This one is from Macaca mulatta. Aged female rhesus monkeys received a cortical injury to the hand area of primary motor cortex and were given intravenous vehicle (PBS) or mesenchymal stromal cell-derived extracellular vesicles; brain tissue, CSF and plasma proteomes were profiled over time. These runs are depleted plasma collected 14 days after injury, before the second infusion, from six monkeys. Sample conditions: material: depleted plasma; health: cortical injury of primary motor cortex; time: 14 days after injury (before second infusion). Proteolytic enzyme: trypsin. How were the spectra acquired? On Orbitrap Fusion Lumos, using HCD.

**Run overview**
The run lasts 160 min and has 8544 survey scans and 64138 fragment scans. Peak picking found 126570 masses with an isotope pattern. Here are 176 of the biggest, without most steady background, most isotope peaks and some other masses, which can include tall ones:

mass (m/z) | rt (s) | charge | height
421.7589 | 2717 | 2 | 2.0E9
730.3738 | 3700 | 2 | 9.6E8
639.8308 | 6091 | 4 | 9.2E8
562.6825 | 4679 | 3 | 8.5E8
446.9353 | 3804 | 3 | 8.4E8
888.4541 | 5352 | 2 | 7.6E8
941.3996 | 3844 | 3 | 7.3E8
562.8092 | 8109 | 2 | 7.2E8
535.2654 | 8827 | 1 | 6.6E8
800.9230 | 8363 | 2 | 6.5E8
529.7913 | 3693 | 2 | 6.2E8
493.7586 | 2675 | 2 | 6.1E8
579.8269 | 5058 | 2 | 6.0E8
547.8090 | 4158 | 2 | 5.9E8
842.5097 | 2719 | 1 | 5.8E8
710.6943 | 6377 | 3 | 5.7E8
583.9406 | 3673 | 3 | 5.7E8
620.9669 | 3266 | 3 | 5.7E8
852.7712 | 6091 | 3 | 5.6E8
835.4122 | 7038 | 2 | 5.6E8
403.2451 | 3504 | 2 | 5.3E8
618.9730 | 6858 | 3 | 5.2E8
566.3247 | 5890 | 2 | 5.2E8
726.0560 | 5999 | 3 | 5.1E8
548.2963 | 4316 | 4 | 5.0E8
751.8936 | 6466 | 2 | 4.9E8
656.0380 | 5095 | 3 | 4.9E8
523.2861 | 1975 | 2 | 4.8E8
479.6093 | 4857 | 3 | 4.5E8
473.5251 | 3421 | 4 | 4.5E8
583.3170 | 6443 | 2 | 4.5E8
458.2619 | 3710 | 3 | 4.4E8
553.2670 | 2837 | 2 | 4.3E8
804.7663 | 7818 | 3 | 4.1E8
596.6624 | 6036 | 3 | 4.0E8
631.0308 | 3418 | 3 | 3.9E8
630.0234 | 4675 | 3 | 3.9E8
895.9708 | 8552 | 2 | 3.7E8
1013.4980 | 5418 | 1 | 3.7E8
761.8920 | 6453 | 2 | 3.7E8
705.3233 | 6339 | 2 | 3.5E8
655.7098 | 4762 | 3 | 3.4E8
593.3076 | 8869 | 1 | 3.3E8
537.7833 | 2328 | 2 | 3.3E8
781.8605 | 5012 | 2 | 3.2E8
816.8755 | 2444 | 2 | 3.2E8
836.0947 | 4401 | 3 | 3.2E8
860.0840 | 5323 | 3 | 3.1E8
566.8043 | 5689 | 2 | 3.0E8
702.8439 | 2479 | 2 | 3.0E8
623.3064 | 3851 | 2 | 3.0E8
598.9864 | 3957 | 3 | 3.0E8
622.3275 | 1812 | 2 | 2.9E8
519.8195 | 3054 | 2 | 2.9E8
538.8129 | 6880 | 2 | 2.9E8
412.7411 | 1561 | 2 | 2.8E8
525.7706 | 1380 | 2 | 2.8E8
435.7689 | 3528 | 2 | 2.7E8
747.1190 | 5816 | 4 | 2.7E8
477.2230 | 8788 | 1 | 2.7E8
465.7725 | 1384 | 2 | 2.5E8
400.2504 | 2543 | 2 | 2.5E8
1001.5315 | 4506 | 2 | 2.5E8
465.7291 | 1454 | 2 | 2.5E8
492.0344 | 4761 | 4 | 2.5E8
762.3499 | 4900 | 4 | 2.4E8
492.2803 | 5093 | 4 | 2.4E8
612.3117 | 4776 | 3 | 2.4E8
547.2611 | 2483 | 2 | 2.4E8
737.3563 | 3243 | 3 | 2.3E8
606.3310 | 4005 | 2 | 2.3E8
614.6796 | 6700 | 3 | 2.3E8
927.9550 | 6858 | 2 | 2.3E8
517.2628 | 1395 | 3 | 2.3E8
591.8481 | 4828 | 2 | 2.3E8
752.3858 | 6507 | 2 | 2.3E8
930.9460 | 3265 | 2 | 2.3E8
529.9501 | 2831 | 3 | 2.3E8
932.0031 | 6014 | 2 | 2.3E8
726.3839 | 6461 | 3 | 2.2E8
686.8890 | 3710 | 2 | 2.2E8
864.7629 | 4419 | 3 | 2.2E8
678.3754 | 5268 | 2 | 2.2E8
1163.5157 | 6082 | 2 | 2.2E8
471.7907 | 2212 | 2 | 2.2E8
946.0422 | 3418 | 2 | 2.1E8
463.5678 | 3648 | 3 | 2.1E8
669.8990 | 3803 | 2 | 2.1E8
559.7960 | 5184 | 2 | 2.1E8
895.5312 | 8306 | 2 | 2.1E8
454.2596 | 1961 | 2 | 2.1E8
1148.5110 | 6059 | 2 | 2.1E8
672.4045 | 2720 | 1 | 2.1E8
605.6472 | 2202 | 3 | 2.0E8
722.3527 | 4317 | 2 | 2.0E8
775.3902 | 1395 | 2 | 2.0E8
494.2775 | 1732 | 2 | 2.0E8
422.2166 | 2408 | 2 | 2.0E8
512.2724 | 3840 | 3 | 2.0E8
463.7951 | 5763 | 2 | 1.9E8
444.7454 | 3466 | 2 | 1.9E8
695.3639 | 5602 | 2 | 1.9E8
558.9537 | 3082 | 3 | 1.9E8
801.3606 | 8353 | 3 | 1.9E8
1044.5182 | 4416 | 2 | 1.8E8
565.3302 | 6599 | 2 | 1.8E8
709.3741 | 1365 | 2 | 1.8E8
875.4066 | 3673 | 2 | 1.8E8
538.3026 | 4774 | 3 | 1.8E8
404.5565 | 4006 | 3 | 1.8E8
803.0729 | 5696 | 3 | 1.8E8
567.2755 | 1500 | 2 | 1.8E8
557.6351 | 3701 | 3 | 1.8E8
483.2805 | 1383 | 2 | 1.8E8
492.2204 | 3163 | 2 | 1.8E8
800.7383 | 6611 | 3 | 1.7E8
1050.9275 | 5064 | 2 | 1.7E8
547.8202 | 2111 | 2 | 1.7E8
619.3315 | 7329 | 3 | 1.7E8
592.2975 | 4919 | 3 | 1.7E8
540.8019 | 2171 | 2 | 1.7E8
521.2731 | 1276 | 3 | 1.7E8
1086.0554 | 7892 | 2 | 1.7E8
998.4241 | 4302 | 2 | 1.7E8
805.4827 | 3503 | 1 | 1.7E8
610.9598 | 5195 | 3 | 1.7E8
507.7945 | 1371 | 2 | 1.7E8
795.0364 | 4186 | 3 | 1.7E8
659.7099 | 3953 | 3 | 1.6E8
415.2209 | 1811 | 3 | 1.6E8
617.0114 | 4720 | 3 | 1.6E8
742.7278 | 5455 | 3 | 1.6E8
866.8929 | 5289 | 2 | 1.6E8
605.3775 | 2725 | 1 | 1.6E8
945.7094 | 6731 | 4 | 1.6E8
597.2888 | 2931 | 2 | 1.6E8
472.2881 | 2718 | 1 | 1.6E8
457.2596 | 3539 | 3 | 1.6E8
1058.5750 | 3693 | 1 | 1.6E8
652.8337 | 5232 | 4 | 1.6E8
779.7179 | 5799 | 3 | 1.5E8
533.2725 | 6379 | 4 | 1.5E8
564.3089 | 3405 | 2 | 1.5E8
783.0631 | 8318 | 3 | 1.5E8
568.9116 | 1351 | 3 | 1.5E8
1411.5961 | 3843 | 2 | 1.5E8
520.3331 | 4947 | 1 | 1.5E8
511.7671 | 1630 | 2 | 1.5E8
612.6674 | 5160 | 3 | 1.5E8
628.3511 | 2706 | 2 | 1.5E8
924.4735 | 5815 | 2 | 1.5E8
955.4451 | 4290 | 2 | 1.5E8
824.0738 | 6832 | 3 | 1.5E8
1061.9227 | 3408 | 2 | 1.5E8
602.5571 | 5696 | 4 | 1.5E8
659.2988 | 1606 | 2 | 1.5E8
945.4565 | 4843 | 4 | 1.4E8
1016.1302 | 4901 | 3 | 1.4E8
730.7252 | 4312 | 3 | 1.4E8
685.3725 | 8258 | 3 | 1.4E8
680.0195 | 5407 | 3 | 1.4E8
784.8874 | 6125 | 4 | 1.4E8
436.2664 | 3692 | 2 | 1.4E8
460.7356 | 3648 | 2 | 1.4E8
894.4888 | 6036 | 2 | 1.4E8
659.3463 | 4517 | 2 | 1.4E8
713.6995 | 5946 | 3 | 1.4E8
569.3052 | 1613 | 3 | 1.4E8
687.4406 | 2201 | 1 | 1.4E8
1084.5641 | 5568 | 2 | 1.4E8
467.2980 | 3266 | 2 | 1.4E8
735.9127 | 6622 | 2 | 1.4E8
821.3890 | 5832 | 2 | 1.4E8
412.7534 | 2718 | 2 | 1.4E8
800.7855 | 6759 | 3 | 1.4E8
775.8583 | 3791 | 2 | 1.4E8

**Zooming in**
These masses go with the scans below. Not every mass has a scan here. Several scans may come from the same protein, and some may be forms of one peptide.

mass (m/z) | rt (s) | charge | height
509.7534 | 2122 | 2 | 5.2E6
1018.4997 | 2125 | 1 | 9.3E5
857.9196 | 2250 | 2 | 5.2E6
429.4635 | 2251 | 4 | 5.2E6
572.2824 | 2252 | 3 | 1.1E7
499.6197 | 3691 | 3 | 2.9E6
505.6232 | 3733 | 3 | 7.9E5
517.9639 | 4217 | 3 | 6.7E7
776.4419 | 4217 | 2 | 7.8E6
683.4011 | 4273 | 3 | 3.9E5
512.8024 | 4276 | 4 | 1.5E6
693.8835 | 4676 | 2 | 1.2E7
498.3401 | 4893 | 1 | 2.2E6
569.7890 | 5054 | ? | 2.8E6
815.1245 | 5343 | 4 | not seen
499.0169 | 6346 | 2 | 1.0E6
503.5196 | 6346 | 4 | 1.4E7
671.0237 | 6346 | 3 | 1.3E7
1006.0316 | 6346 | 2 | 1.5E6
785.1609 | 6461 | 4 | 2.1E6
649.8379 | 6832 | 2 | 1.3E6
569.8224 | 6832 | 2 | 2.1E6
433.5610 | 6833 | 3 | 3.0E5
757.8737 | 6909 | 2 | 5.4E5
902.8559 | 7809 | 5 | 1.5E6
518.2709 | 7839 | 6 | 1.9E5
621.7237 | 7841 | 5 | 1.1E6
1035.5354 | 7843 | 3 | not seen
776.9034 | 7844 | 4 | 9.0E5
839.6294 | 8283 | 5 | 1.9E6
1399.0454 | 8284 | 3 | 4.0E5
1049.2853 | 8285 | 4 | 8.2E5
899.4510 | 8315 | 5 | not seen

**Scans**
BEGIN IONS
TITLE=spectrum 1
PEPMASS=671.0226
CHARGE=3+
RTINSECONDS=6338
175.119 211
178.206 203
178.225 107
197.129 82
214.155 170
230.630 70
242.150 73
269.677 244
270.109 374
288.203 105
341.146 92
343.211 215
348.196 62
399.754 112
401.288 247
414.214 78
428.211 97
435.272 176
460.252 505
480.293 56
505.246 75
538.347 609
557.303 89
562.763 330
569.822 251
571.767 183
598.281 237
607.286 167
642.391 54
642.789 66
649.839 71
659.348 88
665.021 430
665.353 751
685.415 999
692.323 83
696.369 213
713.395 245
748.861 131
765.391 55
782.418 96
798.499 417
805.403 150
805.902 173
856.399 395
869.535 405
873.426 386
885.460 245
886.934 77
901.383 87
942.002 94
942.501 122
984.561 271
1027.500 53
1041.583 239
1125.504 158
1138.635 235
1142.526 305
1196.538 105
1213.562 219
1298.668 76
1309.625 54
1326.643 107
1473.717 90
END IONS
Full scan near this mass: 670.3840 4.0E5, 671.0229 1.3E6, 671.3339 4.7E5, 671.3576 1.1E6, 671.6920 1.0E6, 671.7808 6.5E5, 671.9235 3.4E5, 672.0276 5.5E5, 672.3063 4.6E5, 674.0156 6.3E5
Suggested sequence: QLVRTDC(+57.02)PGDALFHLLR
How sure: firm, 99%
Fragment annotation: 175.119: y(1), 214.155: a(2), 242.150: b(2), 269.677: y(4)(2+), 270.109: internal-PGD, 288.203: y(2), 341.146: internal-PGDA, 343.211: y(5)(2+), 348.196: b(6)-H2O(2+), 399.754: y(6)(2+), 401.288: y(3), 428.211: b(7)-H2O(2+), 435.272: y(7)(2+), 480.293: b(4)-NH3, 505.246: b(9)-H2O(2+), 538.347: y(4), 562.763: b(10)-H2O(2+), 569.822: y(10)(2+), 571.767: b(10)(2+), 598.281: b(11)-H2O(2+), 607.286: b(11)(2+), 649.839: y(11)(2+), 665.021: precursor-H2O(3+), 665.353: precursor-NH3(3+), 685.415: y(5), 696.369: b(6)-NH3, 713.395: b(6), 798.499: y(6), 856.399: b(7)-NH3, 869.535: y(7), 873.426: b(7), 885.460: y(15)(2+), 942.002: y(16)(2+), 942.501: y(16)(2+)+i, 984.561: y(8), 1027.500: b(9), 1041.583: y(9), 1125.504: b(10)-NH3, 1138.635: y(10), 1142.526: b(10), 1196.538: b(11)-NH3, 1213.562: b(11), 1298.668: y(11), 1309.625: b(12)-NH3, 1326.643: b(12), 1473.717: b(13)

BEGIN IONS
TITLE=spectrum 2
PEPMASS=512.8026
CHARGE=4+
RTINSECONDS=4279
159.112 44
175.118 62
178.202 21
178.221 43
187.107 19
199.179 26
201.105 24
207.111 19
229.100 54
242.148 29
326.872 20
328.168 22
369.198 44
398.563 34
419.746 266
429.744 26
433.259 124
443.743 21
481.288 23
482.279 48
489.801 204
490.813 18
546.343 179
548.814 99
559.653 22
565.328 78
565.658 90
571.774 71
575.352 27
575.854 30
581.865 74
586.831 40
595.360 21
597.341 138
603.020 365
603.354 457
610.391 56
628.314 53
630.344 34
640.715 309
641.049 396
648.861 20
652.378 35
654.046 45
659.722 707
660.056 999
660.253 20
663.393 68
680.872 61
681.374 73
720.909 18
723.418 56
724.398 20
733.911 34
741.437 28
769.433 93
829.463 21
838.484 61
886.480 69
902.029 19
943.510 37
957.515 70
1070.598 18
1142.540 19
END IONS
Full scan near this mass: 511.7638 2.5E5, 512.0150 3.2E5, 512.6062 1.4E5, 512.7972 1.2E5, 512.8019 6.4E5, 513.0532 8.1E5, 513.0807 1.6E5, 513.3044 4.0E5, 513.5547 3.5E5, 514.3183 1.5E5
Suggested sequence: AGLLRPDYALLGHRQLVR
How sure: firm, 99%
Fragment annotation: 175.118: y(1), 242.148: b(3), 326.872: y(8)(3+), 433.259: y(7)(2+), 443.743: b(8)(2+), 481.288: y(8)-NH3(2+), 489.801: y(8)(2+), 546.343: y(9)(2+), 565.328: y(14)(3+), 565.658: y(14)(3+)+i, 581.865: y(10)(2+), 603.020: y(15)(3+), 603.354: y(15)(3+)+i, 640.715: y(16)(3+), 641.049: y(16)(3+)+i, 659.722: y(17)(3+), 660.056: y(17)(3+)+i, 663.393: y(11)(2+), 680.872: b(13)-NH3(2+), 681.374: b(13)-NH3(2+)+i, 720.909: y(12)(2+), 723.418: b(7), 769.433: y(13)(2+), 838.484: y(14)-H2O(2+), 886.480: b(8), 957.515: b(9), 1070.598: b(10)

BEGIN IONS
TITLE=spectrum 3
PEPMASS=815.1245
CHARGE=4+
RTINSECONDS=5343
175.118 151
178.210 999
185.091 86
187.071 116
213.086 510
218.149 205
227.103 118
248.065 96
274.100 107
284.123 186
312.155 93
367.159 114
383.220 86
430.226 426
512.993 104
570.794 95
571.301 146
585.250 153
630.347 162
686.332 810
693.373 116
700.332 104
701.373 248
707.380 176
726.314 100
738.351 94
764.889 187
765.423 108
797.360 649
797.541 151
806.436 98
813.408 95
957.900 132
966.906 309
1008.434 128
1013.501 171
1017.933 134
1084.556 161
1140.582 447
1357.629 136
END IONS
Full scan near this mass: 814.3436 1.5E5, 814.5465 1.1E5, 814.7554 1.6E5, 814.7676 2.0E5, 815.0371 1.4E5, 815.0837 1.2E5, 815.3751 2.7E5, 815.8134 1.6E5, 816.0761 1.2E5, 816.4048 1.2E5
Suggested sequence: DASPDVTTADIGANSPDATTGC(+57.02)PDVQASLPDAK
How sure: good, 90%
Fragment annotation: 187.071: b(2), 218.149: y(2), 274.100: b(3), 284.123: internal-PDA, 312.155: internal-PDV, 430.226: y(4), 570.794: y(11)(2+), 585.250: b(6), 630.347: y(6), 701.373: y(7), 1140.582: y(11), 1357.629: y(13)

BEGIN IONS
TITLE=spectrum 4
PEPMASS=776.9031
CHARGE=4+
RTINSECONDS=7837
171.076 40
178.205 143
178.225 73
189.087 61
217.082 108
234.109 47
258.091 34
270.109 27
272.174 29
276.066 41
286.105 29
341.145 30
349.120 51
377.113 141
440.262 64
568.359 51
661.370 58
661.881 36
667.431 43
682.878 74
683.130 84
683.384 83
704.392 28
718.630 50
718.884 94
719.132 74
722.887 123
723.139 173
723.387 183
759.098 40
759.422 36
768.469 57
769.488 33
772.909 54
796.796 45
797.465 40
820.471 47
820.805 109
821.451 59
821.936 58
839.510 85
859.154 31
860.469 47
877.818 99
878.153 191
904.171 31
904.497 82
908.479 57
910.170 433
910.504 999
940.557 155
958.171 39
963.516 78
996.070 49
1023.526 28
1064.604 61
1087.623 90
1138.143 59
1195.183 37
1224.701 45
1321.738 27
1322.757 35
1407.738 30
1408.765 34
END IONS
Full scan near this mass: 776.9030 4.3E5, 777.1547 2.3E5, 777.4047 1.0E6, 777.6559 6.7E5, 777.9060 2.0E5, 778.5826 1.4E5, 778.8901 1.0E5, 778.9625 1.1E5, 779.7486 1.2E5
Suggested sequence: TDC(+57.02)PGDALFHLLRTWPHFTATVKPRPA
How sure: firm, 99%
Fragment annotation: 189.087: a(2), 217.082: b(2), 270.109: internal-PGD, 341.145: internal-PGDA, 349.120: a(3), 377.113: b(3), 440.262: y(4), 568.359: y(5), 661.370: y(12)(2+), 667.431: y(6), 682.878: y(24)(4+), 683.130: y(24)(4+)+i, 683.384: y(24)(4+)+2i, 722.887: y(25)(4+), 723.139: y(25)(4+)+i, 723.387: y(25)(4+)+2i, 759.098: y(19)(3+), 768.469: y(7), 796.796: y(20)(3+), 820.471: y(21)(3+), 820.805: y(21)(3+)+i, 839.510: y(8), 877.818: y(23)(3+), 878.153: y(23)(3+)+i, 910.170: y(24)(3+), 910.504: y(24)(3+)+i, 940.557: y(9), 963.516: y(25)(3+), 996.070: y(17)(2+), 1064.604: y(18)(2+), 1087.623: y(10), 1138.143: y(19)(2+), 1224.701: y(11), 1321.738: y(12)

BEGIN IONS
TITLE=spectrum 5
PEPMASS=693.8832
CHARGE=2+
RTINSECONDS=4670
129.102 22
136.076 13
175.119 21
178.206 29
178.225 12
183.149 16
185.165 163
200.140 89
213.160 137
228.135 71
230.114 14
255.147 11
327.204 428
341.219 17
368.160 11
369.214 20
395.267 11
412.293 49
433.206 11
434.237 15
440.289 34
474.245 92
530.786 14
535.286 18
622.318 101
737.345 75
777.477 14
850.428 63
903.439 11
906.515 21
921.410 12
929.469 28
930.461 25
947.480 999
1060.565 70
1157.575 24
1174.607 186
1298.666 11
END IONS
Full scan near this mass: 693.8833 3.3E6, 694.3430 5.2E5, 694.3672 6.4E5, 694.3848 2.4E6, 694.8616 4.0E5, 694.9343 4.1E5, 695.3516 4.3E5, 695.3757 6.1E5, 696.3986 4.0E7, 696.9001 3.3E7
Suggested sequence: VINLPLDSTATSR
How sure: firm, 99%
Fragment annotation: 175.119: y(1), 185.165: a(2), 200.140: internal-IN-CO, 213.160: b(2), 228.135: internal-IN, 327.204: b(3), 341.219: internal-INL, 412.293: a(4), 434.237: y(4), 440.289: b(4), 474.245: y(9)(2+), 530.786: y(10)(2+), 535.286: y(5), 622.318: y(6), 737.345: y(7), 850.428: y(8), 929.469: y(9)-H2O, 930.461: y(9)-NH3, 947.480: y(9), 1060.565: y(10), 1157.575: y(11)-NH3, 1174.607: y(11)

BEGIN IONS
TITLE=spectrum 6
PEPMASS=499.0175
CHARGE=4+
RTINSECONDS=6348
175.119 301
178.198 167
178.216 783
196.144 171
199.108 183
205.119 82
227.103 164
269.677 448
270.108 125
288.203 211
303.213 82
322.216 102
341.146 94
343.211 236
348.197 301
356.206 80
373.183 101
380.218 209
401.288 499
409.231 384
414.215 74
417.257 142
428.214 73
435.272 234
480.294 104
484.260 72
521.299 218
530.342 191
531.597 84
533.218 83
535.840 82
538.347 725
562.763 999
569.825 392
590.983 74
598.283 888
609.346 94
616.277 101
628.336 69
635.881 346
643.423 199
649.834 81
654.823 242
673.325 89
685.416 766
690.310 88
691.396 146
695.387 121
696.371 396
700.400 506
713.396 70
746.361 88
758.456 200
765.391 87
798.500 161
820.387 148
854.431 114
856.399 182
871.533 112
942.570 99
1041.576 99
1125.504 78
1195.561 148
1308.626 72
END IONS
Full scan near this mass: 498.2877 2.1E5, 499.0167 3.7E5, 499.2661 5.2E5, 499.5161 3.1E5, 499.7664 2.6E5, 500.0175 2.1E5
Compared with scan 1, the neutral mass is about 18.01 Da lighter. Shared peaks include that scan's y(4)(2+), y(5), y(5)(2+), y(6), y(7)(2+), y(9), y(10)(2+) and y(11)(2+). Moved by the same mass, divided by the ion's charge: scan 1's b(6) to 695.387, b(10)(2+) to 562.763, b(11) to 1195.561, b(11)(2+) to 598.283, b(12) to 1308.626.
Suggested sequence: QLVRTD(-18.01)C(+57.02)PGDALFHLLR
How sure: tentative, 50%
Alternatives: QLVRT(-18.01)DC(+57.02)PGDALFHLLR, speculative, 35%
Fragment annotation (top candidate): 175.119: y(1), 269.677: y(4)(2+), 270.108: internal-PGD, 288.203: y(2), 341.146: internal-PGDA, 343.211: y(5)(2+), 348.197: b(6)(2+), 380.218: y(10)(3+), 401.288: y(3), 428.214: b(7)(2+), 435.272: y(7)(2+), 480.294: b(4)-NH3, 521.299: y(9)(2+), 531.597: b(14)(3+), 538.347: y(4), 562.763: b(10)(2+), 569.825: y(10)(2+), 598.283: b(11)(2+), 649.834: y(11)(2+), 654.823: b(12)(2+), 685.416: y(5), 695.387: b(6), 798.500: y(6), 1041.576: y(9), 1195.561: b(11), 1308.626: b(12)

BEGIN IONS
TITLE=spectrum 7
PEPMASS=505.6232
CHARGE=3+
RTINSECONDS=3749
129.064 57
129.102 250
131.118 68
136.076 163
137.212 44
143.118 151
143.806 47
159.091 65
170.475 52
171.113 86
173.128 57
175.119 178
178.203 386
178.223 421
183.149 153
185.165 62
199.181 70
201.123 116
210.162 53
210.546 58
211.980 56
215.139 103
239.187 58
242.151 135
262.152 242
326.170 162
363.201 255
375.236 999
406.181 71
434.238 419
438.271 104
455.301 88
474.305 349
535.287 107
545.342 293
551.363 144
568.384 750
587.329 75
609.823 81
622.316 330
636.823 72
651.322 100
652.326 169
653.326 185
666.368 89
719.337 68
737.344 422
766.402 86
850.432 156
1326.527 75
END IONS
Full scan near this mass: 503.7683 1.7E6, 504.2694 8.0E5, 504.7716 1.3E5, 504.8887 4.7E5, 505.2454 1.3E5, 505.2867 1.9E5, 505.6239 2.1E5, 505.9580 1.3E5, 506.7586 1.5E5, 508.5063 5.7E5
Compared with scan 5, the neutral mass is about 128.10 Da heavier. The peaks in common include scan 5's y(1), y(4), y(5), y(6), y(7) and y(8). Moved by the same mass: that scan's b(3) to 455.301 (b(4) here), b(4) to 568.384 (b(5) here).
Suggested sequence: KVINLPLDSTATSR
How sure: firm, 99%
Fragment annotation: 175.119: y(1), 210.162: b(2)-H2O, 262.152: y(2), 326.170: internal-PLD, 363.201: y(3), 434.238: y(4), 438.271: b(4)-NH3, 455.301: b(4), 535.287: y(5), 551.363: b(5)-NH3, 568.384: b(5), 622.316: y(6), 719.337: y(7)-H2O, 737.344: y(7), 850.432: y(8)

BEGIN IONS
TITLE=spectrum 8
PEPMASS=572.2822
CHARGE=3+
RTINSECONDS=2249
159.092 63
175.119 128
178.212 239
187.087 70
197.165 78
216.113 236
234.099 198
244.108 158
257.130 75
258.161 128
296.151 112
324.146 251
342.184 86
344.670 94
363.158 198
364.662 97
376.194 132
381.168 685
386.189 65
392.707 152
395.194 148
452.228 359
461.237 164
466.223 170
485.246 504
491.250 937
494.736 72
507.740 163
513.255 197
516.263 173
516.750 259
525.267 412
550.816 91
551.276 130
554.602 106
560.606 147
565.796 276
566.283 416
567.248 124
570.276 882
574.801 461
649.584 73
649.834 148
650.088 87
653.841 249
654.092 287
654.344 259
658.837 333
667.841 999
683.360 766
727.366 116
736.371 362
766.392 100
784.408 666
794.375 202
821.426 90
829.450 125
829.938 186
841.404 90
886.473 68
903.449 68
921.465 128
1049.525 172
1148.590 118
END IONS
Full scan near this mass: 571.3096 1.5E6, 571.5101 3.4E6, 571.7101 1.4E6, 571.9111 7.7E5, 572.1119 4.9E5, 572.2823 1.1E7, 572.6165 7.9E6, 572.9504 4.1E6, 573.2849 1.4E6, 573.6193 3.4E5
Suggested sequence: GWHWVGAHTLGHNSR
How sure: firm, 99%
Fragment annotation: 159.092: imm. W, 175.119: y(1), 216.113: a(2), 244.108: b(2), 257.130: y(4)(2+), 296.151: internal-WH-CO, 324.146: internal-WH, 342.184: y(6)(2+), 363.158: b(3)-H2O, 376.194: y(3), 381.168: b(3), 392.707: y(7)(2+), 452.228: y(8)-H2O(2+), 461.237: y(8)(2+), 466.223: b(8)(2+), 491.250: y(13)(3+), 507.740: b(9)-H2O(2+), 513.255: y(4), 516.263: y(10)-H2O(2+), 516.750: b(9)(2+), 525.267: y(10)(2+), 565.796: y(11)-H2O(2+), 566.283: precursor-H2O(3+), 567.248: b(4), 570.276: y(5), 574.801: y(11)(2+), 658.837: y(12)-H2O(2+), 667.841: y(12)(2+), 683.360: y(6), 727.366: y(13)-H2O(2+), 736.371: y(13)(2+), 766.392: y(7)-H2O, 784.408: y(7), 794.375: b(7), 903.449: y(8)-H2O, 921.465: y(8), 1049.525: y(10), 1148.590: y(11)

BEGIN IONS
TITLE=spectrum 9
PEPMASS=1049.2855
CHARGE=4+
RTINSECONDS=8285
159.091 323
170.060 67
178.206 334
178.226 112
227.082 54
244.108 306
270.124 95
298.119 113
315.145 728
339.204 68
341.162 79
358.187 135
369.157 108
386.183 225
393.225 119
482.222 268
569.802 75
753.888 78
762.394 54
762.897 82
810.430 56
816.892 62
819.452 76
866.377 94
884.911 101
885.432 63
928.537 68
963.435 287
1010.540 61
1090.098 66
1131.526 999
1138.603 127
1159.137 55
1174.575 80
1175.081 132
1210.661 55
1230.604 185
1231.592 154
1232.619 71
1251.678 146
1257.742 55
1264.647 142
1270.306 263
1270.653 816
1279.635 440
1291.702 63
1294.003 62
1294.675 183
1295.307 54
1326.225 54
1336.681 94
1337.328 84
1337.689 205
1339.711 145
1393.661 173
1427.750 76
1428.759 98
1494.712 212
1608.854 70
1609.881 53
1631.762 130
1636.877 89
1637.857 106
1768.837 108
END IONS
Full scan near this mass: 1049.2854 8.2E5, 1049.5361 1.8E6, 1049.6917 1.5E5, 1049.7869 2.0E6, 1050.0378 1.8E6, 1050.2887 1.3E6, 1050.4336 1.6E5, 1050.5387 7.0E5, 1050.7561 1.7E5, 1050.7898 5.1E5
Suggested sequence: WGAAPYQGRPTPLQLPLGFLYVHHTYVPAPPC(+57.02)TDFAR
How sure: good, 90%
Fragment annotation: 159.091: imm. W, 244.108: b(2), 315.145: b(3), 339.204: internal-PLQ, 358.187: a(4), 386.183: b(4), 393.225: y(3), 482.222: y(8)(2+), 753.888: b(14)-NH3(2+), 762.394: b(14)(2+), 762.897: b(14)(2+)+i, 810.430: b(15)-NH3(2+), 866.377: y(7), 884.911: y(15)(2+), 963.435: y(8), 1131.526: y(10), 1174.575: y(20)(2+), 1175.081: y(20)(2+)+i, 1230.604: y(11), 1270.306: y(33)(3+), 1270.653: y(22)-H2O(2+), 1279.635: y(22)(2+), 1294.003: y(34)(3+), 1336.681: y(36)(3+), 1393.661: y(12), 1494.712: y(13), 1631.762: y(14), 1636.877: b(15), 1768.837: y(15)

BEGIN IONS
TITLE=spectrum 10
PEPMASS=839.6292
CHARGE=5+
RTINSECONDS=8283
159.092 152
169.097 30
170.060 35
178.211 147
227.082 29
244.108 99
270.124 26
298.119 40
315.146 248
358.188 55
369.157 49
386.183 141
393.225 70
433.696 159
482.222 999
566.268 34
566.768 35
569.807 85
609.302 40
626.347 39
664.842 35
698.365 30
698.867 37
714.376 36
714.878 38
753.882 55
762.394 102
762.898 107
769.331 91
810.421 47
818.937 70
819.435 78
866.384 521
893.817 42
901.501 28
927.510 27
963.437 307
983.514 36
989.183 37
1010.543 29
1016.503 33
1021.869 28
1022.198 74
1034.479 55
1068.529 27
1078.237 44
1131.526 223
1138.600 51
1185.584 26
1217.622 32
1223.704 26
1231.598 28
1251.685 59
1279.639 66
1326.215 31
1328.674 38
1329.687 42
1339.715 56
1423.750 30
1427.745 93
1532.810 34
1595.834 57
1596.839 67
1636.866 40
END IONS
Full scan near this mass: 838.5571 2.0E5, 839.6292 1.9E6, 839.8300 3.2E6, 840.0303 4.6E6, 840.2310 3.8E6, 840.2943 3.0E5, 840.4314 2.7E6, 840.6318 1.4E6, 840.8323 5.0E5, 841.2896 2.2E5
Same neutral mass as scan 9, in a different charge state and at about the same time. Recurring here: that scan's b(14)(2+), b(15), y(3), y(7), y(8), y(8)(2+), y(10) and y(22)(2+).
Suggested sequence: WGAAPYQGRPTPLQLPLGFLYVHHTYVPAPPC(+57.02)TDFAR
How sure: good, 90%
Fragment annotation: 159.092: imm. W, 169.097: internal-AP, 244.108: b(2), 315.146: b(3), 358.188: a(4), 386.183: b(4), 393.225: y(3), 433.696: y(7)(2+), 482.222: y(8)(2+), 566.268: y(10)(2+), 566.768: y(10)(2+)+i, 609.302: y(5), 698.365: b(13)(2+), 698.867: b(13)(2+)+i, 753.882: b(14)-NH3(2+), 762.394: b(14)(2+), 762.898: b(14)(2+)+i, 769.331: y(6), 810.421: b(15)-NH3(2+), 818.937: b(15)(2+), 819.435: b(15)(2+)+i, 866.384: y(7), 963.437: y(8), 1021.869: b(27)(3+), 1022.198: b(27)(3+)+i, 1034.479: y(9), 1131.526: y(10), 1185.584: b(11), 1279.639: y(22)(2+), 1636.866: b(15)

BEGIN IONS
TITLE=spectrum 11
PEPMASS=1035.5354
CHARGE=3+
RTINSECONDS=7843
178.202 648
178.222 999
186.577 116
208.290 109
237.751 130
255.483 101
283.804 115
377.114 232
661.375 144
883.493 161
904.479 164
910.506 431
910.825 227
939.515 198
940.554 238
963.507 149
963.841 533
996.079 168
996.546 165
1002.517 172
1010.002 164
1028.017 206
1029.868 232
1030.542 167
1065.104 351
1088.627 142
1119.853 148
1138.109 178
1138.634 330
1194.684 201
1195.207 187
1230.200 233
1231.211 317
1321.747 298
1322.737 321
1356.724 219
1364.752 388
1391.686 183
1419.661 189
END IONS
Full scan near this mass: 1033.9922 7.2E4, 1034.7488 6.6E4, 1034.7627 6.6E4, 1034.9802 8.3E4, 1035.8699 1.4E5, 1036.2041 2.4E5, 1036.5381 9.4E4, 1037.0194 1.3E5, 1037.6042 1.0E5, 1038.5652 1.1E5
The same neutral mass as scan 4, in a different charge state and at about the same time. The peaks in common include that scan's b(3), y(9), y(12), y(12)(2+), y(17)(2+) and y(25)(3+).
Suggested sequence: TDC(+57.02)PGDALFHLLRTWPHFTATVKPRPA
How sure: good, 90%
Fragment annotation: 377.114: b(3), 661.375: y(12)(2+), 940.554: y(9), 963.507: y(25)(3+), 996.079: y(17)(2+), 1029.868: precursor-NH3(3+), 1194.684: y(20)(2+), 1230.200: y(21)(2+), 1321.747: y(12), 1364.752: y(24)(2+)

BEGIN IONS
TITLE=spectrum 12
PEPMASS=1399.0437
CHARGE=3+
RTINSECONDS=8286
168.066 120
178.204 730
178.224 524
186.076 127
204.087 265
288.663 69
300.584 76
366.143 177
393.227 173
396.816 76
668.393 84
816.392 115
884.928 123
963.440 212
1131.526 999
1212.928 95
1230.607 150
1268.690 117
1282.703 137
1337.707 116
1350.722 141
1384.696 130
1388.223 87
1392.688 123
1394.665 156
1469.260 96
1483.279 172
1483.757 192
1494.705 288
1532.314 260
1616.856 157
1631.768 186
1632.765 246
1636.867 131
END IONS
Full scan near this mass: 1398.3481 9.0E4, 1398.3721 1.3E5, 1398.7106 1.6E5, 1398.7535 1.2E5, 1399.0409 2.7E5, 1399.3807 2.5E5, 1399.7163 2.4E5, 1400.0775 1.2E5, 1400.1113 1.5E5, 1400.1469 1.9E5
Suggested sequence: WGAAPYQGRPTPLQLPLGFLYVHHTYVPAPPC(+57.02)TDFAR with an M+1 precursor
How sure: tentative, 60%
Alternatives: something else, tentative, 40%
Fragment annotation: 393.227: y(3), 816.392: y(14)(2+), 884.928: y(15)(2+), 963.440: y(8), 1131.526: y(10), 1230.607: y(11), 1350.722: b(24)(2+), 1494.705: y(13), 1532.314: b(27)(2+), 1631.768: y(14), 1632.765: y(14)+i, 1636.867: b(15)

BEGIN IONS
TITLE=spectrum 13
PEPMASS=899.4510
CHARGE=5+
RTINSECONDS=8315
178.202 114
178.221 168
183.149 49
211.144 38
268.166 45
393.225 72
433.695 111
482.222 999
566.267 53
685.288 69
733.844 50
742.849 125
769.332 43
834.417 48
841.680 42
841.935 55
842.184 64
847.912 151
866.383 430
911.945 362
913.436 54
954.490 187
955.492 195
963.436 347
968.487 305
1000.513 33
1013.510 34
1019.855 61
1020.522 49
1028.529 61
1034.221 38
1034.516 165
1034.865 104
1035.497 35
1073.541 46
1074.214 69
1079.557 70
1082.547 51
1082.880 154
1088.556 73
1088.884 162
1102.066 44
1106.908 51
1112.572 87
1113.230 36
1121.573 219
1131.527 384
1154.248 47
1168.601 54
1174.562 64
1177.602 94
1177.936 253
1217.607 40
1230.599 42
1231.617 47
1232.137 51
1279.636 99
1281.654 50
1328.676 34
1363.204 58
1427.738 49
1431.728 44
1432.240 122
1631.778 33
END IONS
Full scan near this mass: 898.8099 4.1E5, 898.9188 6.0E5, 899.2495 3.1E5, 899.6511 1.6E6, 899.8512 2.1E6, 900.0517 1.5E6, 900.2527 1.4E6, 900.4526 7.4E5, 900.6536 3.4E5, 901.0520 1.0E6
Suggested sequence: C(+39.99)RWGAAPYQGRPTPLQLPLGFLYVHHTYVPAPPC(+57.02)TDFAR
How sure: speculative, 35%
Alternatives: something else, fair, 65%
Fragment annotation: 183.149: internal-PL-CO, 211.144: internal-PL, 268.166: internal-PLG, 393.225: y(3), 433.695: y(7)(2+), 482.222: y(8)(2+), 566.267: y(10)(2+), 685.288: b(6), 733.844: b(13)-H2O(2+), 742.849: b(13)(2+), 769.332: y(6), 847.912: b(15)(2+), 866.383: y(7), 911.945: b(16)(2+), 963.436: y(8), 968.487: b(17)(2+), 1000.513: b(26)(3+), 1088.556: b(28)(3+), 1088.884: b(28)(3+)+i, 1102.066: b(20)(2+), 1121.573: b(29)(3+), 1131.527: y(10), 1174.562: y(20)(2+), 1177.602: b(31)(3+), 1177.936: b(31)(3+)+i, 1230.599: y(11), 1232.137: b(22)(2+), 1279.636: y(22)(2+), 1363.204: b(24)(2+), 1431.728: b(25)(2+), 1432.240: b(25)(2+)+i, 1631.778: y(14)

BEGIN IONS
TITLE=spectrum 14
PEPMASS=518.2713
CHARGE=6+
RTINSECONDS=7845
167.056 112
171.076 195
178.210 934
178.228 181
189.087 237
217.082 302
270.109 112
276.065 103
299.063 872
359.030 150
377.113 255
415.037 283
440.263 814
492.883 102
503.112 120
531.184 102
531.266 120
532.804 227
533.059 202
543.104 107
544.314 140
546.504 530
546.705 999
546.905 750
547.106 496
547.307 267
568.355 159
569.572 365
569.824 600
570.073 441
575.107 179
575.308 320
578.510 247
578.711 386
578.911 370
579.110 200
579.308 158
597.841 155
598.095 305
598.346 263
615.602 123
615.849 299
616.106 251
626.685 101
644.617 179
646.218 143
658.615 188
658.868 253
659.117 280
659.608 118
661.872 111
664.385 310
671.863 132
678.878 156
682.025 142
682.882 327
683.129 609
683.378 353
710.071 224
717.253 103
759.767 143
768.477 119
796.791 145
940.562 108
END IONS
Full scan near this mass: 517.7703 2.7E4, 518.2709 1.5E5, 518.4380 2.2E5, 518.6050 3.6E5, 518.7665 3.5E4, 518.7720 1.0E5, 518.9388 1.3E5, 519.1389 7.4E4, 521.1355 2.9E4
The same neutral mass as scan 4, at another charge and at about the same time. Shared peaks include that scan's b(2), b(3), y(4), y(5), y(7), y(9) and y(20)(3+).
Suggested sequence: TDC(+57.02)PGDALFHLLRTWPHFTATVKPRPA
How sure: firm, 99%
Fragment annotation: 189.087: a(2), 217.082: b(2), 377.113: b(3), 440.263: y(4), 531.184: b(5), 544.314: y(10)(2+), 568.355: y(5), 626.685: y(16)(3+), 646.218: b(6), 664.385: y(17)(3+), 710.071: y(18)(3+), 717.253: b(7), 768.477: y(7), 796.791: y(20)(3+), 940.562: y(9)

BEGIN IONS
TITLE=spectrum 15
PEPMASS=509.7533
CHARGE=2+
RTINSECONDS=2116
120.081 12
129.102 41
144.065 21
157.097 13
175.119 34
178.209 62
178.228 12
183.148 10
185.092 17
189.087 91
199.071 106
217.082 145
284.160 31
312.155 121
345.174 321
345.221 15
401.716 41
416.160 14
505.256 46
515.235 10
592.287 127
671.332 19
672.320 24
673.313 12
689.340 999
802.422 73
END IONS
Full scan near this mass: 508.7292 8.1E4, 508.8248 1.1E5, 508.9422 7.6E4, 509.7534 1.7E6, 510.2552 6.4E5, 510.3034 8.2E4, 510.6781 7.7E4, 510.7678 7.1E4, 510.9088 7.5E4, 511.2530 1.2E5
Suggested sequence: DTLPSC(+57.02)AVR
How sure: firm, 99%
Fragment annotation: 157.097: internal-PS-CO, 175.119: y(1), 185.092: internal-PS, 189.087: a(2), 199.071: b(2)-H2O, 217.082: b(2), 312.155: b(3)-H2O, 345.174: y(6)(2+), 345.221: y(3), 401.716: y(7)(2+), 416.160: internal-PSC(+57.02)A, 505.256: y(4), 592.287: y(5), 671.332: y(6)-H2O, 689.340: y(6), 802.422: y(7)

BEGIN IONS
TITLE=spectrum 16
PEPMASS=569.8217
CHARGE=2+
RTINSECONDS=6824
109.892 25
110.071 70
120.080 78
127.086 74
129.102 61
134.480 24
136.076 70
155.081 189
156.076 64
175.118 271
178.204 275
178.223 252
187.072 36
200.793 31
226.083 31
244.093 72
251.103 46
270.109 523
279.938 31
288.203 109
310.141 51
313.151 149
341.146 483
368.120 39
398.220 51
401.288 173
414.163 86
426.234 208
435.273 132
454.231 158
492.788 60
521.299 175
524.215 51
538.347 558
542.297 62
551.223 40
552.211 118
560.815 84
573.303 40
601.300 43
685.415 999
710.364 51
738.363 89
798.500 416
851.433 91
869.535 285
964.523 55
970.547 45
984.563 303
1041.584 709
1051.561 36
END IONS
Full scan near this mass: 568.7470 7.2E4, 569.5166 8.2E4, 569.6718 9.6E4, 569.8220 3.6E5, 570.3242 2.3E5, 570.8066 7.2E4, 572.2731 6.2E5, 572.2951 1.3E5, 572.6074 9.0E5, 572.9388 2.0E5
Compared with scan 1, the neutral mass is about 872.42 Da lighter. Recurring here: scan 1's y(3), y(4), y(5), y(6), y(7), y(7)(2+), y(8) and y(9). Shifted by that mass: scan 1's b(9) to 155.081 (b(2) here), b(10) to 270.109 (b(3) here), b(11) to 341.146 (b(4) here), b(12) to 454.231 (b(5) here), b(13) to 601.300 (b(6) here).
Suggested sequence: PGDALFHLLR
How sure: firm, 99%
Fragment annotation: 110.071: imm. H, 120.080: imm. F, 127.086: a(2), 155.081: b(2), 175.118: y(1), 187.072: internal-DA, 244.093: internal-GDA, 270.109: b(3), 288.203: y(2), 313.151: a(4), 341.146: b(4), 398.220: internal-LFH, 401.288: y(3), 426.234: a(5), 435.273: y(7)(2+), 454.231: b(5), 492.788: y(8)(2+), 521.299: y(9)(2+), 538.347: y(4), 560.815: precursor-H2O(2+), 573.303: a(6), 601.300: b(6), 685.415: y(5), 710.364: a(7), 738.363: b(7), 798.500: y(6), 851.433: b(8), 869.535: y(7), 964.523: b(9), 984.563: y(8), 1041.584: y(9)

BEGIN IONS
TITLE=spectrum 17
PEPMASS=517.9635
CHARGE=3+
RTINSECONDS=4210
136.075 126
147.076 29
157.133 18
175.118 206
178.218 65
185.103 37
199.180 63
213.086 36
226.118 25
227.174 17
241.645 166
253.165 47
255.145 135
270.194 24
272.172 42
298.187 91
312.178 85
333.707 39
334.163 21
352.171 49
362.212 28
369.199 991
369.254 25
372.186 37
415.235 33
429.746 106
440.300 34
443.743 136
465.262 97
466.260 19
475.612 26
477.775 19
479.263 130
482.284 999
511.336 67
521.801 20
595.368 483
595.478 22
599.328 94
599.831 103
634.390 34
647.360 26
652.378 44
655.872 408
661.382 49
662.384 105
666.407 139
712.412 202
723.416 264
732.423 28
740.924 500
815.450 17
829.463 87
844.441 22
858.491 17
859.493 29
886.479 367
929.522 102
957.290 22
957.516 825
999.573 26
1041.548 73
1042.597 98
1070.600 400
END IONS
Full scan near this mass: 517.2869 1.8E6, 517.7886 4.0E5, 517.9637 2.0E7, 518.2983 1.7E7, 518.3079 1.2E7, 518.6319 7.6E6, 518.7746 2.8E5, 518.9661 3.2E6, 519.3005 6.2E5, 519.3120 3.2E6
Compared with scan 2, this peptide measures about 496.31 Da lighter. Shared peaks include that scan's b(7), b(8), b(8)(2+), b(9), b(10) and y(1). Moved by the same mass, divided by the ion's charge: that scan's y(7)(2+) to 185.103 (y(3)(2+) here), y(8)(2+) to 241.645 (y(4)(2+) here), y(9)(2+) to 298.187 (y(5)(2+) here), y(10)(2+) to 333.707 (y(6)(2+) here), y(11)(2+) to 415.235 (y(7)(2+) here).
Suggested sequence: AGLLRPDYALLGHR
How sure: firm, 99%
Fragment annotation: 136.075: imm. Y, 175.118: y(1), 185.103: y(3)(2+), 199.180: internal-LL-CO, 213.086: internal-PD, 227.174: internal-LL, 241.645: y(4)(2+), 270.194: internal-LR, 298.187: y(5)(2+), 312.178: y(2), 333.707: y(6)(2+), 352.171: y(3)-NH3, 362.212: b(7)(2+), 369.199: y(3), 415.235: y(7)(2+), 440.300: internal-GLLR, 443.743: b(8)(2+), 479.263: b(9)(2+), 482.284: y(4), 511.336: b(5), 595.368: y(5), 599.328: y(10)(2+), 599.831: y(10)(2+)+i, 647.360: y(11)-NH3(2+), 655.872: y(11)(2+), 666.407: y(6), 712.412: y(12)(2+), 723.416: b(7), 740.924: y(13)(2+), 829.463: y(7), 886.479: b(8), 929.522: a(9), 957.516: b(9), 1041.548: y(9), 1070.600: b(10)

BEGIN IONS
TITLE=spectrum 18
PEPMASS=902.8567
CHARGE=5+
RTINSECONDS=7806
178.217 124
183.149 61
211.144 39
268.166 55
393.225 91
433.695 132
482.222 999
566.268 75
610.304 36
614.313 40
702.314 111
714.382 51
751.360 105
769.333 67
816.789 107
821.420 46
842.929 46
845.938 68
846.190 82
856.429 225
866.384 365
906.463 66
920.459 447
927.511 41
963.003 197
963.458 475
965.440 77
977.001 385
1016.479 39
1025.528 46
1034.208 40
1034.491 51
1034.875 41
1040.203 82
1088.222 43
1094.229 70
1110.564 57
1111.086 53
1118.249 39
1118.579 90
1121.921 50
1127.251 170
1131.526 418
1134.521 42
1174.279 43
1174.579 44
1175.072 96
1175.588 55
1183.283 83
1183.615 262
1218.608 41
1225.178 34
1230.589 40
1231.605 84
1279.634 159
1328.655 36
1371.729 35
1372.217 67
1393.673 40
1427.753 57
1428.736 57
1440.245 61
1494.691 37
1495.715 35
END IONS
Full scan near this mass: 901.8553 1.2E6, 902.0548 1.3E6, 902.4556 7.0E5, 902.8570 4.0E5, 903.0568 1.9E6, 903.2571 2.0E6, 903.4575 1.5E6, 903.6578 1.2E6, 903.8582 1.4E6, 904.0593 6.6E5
Relative to scan 9, the neutral mass is about 316.13 Da heavier. Recurring here: scan 9's y(3), y(7), y(8)(2+), y(10), y(11), y(20)(2+) and y(22)(2+). Moved by the same mass, divided by the ion's charge: scan 9's b(4) to 702.314 (b(6) here), b(14)(2+) to 920.459 (b(16)(2+) here).
Suggested sequence: C(+57.02)RWGAAPYQGRPTPLQLPLGFLYVHHTYVPAPPC(+57.02)TDFAR
How sure: firm, 99%
Fragment annotation: 183.149: internal-PL-CO, 211.144: internal-PL, 268.166: internal-PLG, 393.225: y(3), 433.695: y(7)(2+), 482.222: y(8)(2+), 566.268: y(10)(2+), 702.314: b(6), 751.360: b(13)(2+), 769.333: y(6), 856.429: b(15)(2+), 866.384: y(7), 920.459: b(16)(2+), 977.001: b(17)(2+), 1025.528: b(18)(2+), 1094.229: b(28)(3+), 1121.921: y(29)(3+), 1127.251: b(29)(3+), 1131.526: y(10), 1174.579: y(20)(2+), 1175.072: y(20)(2+)+i, 1183.283: b(31)(3+), 1183.615: y(31)(3+), 1230.589: y(11), 1279.634: y(22)(2+), 1371.729: b(24)(2+), 1440.245: b(25)(2+)

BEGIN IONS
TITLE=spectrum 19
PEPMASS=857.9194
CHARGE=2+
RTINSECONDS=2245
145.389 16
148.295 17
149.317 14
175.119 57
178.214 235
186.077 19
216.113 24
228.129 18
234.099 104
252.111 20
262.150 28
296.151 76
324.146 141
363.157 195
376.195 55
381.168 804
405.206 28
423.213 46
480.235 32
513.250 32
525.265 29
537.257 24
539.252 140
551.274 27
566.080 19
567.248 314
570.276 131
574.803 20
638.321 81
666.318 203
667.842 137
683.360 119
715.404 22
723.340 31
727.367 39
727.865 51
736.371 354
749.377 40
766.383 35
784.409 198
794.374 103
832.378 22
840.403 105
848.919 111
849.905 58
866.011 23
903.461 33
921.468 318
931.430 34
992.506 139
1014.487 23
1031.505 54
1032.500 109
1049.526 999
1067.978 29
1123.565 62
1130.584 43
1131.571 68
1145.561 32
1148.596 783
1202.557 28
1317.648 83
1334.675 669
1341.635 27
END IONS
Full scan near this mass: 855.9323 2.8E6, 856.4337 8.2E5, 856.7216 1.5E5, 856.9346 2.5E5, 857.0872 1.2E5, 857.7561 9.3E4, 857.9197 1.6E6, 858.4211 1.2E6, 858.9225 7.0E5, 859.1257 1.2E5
The same neutral mass as scan 8, at another charge and at about the same time. Recurring here: that scan's y(7), y(8), y(10), y(10)(2+), y(11), y(11)(2+), y(12)(2+) and y(13)(2+).
Suggested sequence: GWHWVGAHTLGHNSR
How sure: firm, 99%
Fragment annotation: 175.119: y(1), 216.113: a(2), 252.111: internal-HN, 262.150: y(2), 296.151: internal-WH-CO, 324.146: internal-WH, 363.157: b(3)-H2O, 376.195: y(3), 381.168: b(3), 423.213: internal-HWV, 480.235: internal-HWVG, 513.250: y(4), 525.265: y(10)(2+), 539.252: a(4), 567.248: b(4), 570.276: y(5), 574.803: y(11)(2+), 638.321: a(5), 666.318: b(5), 667.842: y(12)(2+), 683.360: y(6), 723.340: b(6), 727.367: y(13)-H2O(2+), 727.865: y(13)-NH3(2+), 736.371: y(13)(2+), 766.383: a(7), 784.409: y(7), 794.374: b(7), 848.919: precursor-H2O(2+), 903.461: y(8)-H2O, 921.468: y(8), 931.430: b(8), 992.506: y(9), 1049.526: y(10), 1130.584: y(11)-H2O, 1131.571: y(11)-NH3, 1145.561: b(10), 1148.596: y(11), 1317.648: y(12)-NH3, 1334.675: y(12)

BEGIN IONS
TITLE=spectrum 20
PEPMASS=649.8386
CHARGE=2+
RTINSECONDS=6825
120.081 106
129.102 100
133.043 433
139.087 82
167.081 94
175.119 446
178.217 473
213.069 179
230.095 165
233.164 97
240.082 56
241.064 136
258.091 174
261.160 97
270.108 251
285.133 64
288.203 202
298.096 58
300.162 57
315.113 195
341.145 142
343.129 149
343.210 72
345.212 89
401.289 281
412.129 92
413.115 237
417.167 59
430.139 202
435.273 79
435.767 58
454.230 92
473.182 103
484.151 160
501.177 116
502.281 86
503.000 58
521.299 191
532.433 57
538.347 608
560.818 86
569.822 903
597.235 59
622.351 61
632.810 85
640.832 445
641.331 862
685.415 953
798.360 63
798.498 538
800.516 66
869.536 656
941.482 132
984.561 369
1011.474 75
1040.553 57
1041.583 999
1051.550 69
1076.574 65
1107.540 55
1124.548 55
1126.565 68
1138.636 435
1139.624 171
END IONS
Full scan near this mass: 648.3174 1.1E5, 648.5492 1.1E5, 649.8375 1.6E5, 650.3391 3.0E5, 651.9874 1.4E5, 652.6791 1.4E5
Against scan 16, this peptide measures about 160.03 Da heavier. The two peak together, so the shorter may have broken off the longer in the ion source. The peaks in common include scan 16's y(4), y(5), y(6), y(7), y(7)(2+), y(8), y(9) and y(9)(2+). Moved by the same mass: scan 16's b(2) to 315.113 (b(3) here), b(3) to 430.139 (b(4) here), b(4) to 501.177 (b(5) here), b(8) to 1011.474 (b(9) here), b(9) to 1124.548 (b(10) here).
Suggested sequence: C(+57.02)PGDALFHLLR
How sure: firm, 99%
Fragment annotation: 120.081: imm. F, 133.043: a(1), 175.119: y(1), 230.095: a(2), 233.164: internal-LF-CO, 240.082: b(2)-H2O, 258.091: b(2), 261.160: internal-LF, 270.108: internal-PGD, 285.133: internal-FH, 288.203: y(2), 315.113: b(3), 341.145: internal-PGDA, 343.210: y(5)(2+), 401.289: y(3), 412.129: b(4)-H2O, 430.139: b(4), 435.273: y(7)(2+), 454.230: internal-PGDAL, 473.182: a(5), 501.177: b(5), 521.299: y(9)(2+), 538.347: y(4), 560.818: y(10)-H2O(2+), 569.822: y(10)(2+), 640.832: precursor-H2O(2+), 641.331: precursor-NH3(2+), 685.415: y(5), 798.498: y(6), 869.536: y(7), 984.561: y(8), 1011.474: b(9), 1041.583: y(9), 1124.548: b(10), 1138.636: y(10)

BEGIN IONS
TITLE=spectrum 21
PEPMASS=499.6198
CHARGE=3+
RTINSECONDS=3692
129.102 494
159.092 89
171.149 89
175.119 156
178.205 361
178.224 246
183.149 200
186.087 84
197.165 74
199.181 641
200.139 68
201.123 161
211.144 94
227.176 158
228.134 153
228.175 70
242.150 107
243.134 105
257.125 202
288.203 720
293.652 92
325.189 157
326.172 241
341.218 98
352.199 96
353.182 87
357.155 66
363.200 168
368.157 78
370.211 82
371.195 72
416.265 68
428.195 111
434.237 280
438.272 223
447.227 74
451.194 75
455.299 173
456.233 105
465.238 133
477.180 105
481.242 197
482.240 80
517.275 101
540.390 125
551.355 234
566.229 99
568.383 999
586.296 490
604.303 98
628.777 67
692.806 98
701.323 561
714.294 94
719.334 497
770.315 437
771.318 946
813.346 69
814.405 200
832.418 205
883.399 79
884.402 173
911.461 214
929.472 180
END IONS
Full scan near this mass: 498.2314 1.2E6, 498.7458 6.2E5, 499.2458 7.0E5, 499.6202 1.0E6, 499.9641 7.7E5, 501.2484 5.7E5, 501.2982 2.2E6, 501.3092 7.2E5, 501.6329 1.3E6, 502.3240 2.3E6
Against scan 7, this peptide measures about 18.01 Da lighter. Shared peaks include scan 7's b(4), b(5), y(1), y(3) and y(4). Shifted by that mass: that scan's y(5) to 517.275, y(6) to 604.303, y(7) to 719.334, y(8) to 832.418.
Suggested sequence: KVINLPLDST(-18.01)ATSR
How sure: fair, 75%
Alternatives: KVINLPLDS(-18.01)TATSR, speculative, 15%
Fragment annotation (top candidate): 175.119: y(1), 200.139: internal-IN-CO, 211.144: b(2)-NH3, 228.134: internal-IN, 293.652: y(6)-H2O(2+), 325.189: internal-NLP, 326.172: internal-PLD, 341.218: internal-INL, 363.200: y(3), 434.237: y(4), 438.272: b(4)-NH3, 455.299: b(4), 456.233: y(9)-H2O(2+), 465.238: y(9)(2+), 517.275: y(5), 540.390: a(5), 551.355: b(5)-NH3, 568.383: b(5), 586.296: y(6)-H2O, 604.303: y(6), 701.323: y(7)-H2O, 719.334: y(7), 814.405: y(8)-H2O, 832.418: y(8), 911.461: y(9)-H2O, 929.472: y(9)

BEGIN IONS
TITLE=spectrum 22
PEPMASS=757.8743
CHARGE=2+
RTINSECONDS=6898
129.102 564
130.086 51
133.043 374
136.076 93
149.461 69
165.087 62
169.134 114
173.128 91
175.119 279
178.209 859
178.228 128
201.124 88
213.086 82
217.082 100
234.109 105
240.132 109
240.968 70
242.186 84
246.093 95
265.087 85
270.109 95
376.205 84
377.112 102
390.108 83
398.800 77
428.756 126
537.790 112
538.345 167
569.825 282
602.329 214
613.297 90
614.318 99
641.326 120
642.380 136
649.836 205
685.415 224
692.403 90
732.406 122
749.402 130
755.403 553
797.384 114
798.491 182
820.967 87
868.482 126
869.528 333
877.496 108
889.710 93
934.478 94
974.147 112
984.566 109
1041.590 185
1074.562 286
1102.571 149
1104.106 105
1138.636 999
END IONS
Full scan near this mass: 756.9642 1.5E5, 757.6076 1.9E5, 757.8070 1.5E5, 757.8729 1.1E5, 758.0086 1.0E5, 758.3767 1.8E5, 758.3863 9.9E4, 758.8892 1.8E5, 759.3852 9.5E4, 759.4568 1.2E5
Compared with scan 20, this peptide measures about 216.07 Da heavier. The peaks in common include that scan's y(4), y(5), y(6), y(7), y(8), y(9), y(10) and y(10)(2+).
Suggested sequence: TDC(+57.02)PGDALFHLLR
How sure: firm, 99%
Fragment annotation: 133.043: imm. C(cam), 175.119: y(1), 217.082: b(2), 270.109: internal-PGD, 377.112: b(3), 538.345: y(4), 569.825: y(10)(2+), 641.326: y(11)-NH3(2+), 649.836: y(11)(2+), 685.415: y(5), 798.491: y(6), 869.528: y(7), 984.566: y(8), 1041.590: y(9), 1138.636: y(10)

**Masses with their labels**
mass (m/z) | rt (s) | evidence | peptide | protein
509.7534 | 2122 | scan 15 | DTLPSC(+57.02)AVR | PGLYRP2
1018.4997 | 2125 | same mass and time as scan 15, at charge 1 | DTLPSC(+57.02)AVR | PGLYRP2
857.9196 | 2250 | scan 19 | GWHWVGAHTLGHNSR | PGLYRP2
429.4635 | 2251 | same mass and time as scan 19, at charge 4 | GWHWVGAHTLGHNSR | PGLYRP2
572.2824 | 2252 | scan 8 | GWHWVGAHTLGHNSR | PGLYRP2
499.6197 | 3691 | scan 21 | KVINLPLDST(-18.01)ATSR (site uncertain) | PGLYRP2
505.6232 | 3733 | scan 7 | KVINLPLDSTATSR | PGLYRP2
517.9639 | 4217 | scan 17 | AGLLRPDYALLGHR | PGLYRP2
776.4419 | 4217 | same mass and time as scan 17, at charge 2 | AGLLRPDYALLGHR | PGLYRP2
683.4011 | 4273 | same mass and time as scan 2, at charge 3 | AGLLRPDYALLGHRQLVR | PGLYRP2
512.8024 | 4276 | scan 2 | AGLLRPDYALLGHRQLVR | PGLYRP2
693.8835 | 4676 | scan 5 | VINLPLDSTATSR | PGLYRP2
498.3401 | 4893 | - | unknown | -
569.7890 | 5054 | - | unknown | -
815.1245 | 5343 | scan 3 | DASPDVTTADIGANSPDATTGC(+57.02)PDVQASLPDAK | PGLYRP2
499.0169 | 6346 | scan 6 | QLVRTD(-18.01)C(+57.02)PGDALFHLLR (site uncertain) | PGLYRP2
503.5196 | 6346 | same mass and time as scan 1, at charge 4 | QLVRTDC(+57.02)PGDALFHLLR | PGLYRP2
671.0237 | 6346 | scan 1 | QLVRTDC(+57.02)PGDALFHLLR | PGLYRP2
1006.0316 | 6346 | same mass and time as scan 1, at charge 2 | QLVRTDC(+57.02)PGDALFHLLR | PGLYRP2
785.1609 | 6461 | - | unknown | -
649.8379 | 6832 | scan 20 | C(+57.02)PGDALFHLLR | PGLYRP2
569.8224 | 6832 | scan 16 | PGDALFHLLR | PGLYRP2
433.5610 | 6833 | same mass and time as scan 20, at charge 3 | C(+57.02)PGDALFHLLR | PGLYRP2
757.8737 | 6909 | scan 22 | TDC(+57.02)PGDALFHLLR | PGLYRP2
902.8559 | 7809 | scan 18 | C(+57.02)RWGAAPYQGRPTPLQLPLGFLYVHHTYVPAPPC(+57.02)TDFAR | PGLYRP2
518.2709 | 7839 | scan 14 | TDC(+57.02)PGDALFHLLRTWPHFTATVKPRPA | PGLYRP2
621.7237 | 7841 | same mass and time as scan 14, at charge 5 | TDC(+57.02)PGDALFHLLRTWPHFTATVKPRPA | PGLYRP2
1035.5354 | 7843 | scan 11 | TDC(+57.02)PGDALFHLLRTWPHFTATVKPRPA | PGLYRP2
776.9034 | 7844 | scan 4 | TDC(+57.02)PGDALFHLLRTWPHFTATVKPRPA | PGLYRP2
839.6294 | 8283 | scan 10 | WGAAPYQGRPTPLQLPLGFLYVHHTYVPAPPC(+57.02)TDFAR | PGLYRP2
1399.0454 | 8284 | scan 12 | WGAAPYQGRPTPLQLPLGFLYVHHTYVPAPPC(+57.02)TDFAR with an M+1 precursor (uncertain) | PGLYRP2, if the peptide is right
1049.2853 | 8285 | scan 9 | WGAAPYQGRPTPLQLPLGFLYVHHTYVPAPPC(+57.02)TDFAR | PGLYRP2
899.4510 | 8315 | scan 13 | C(+39.99)RWGAAPYQGRPTPLQLPLGFLYVHHTYVPAPPC(+57.02)TDFAR (only a guess) | PGLYRP2, if the peptide is right

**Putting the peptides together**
- Scans 1, 2, 3, 4, 5, 6, 7, 8, 9, 10, 11, 14, 15, 16, 17, 18, 19, 20, 21 and 22: 14 peptides of Peptidoglycan recognition protein 2 (PGLYRP2, F6YYJ9). These scans cover residues 136-149, 175-207, 386-424, 462-476 and 501-554 of its 576 residues. Scans 12 and 13 may belong here too.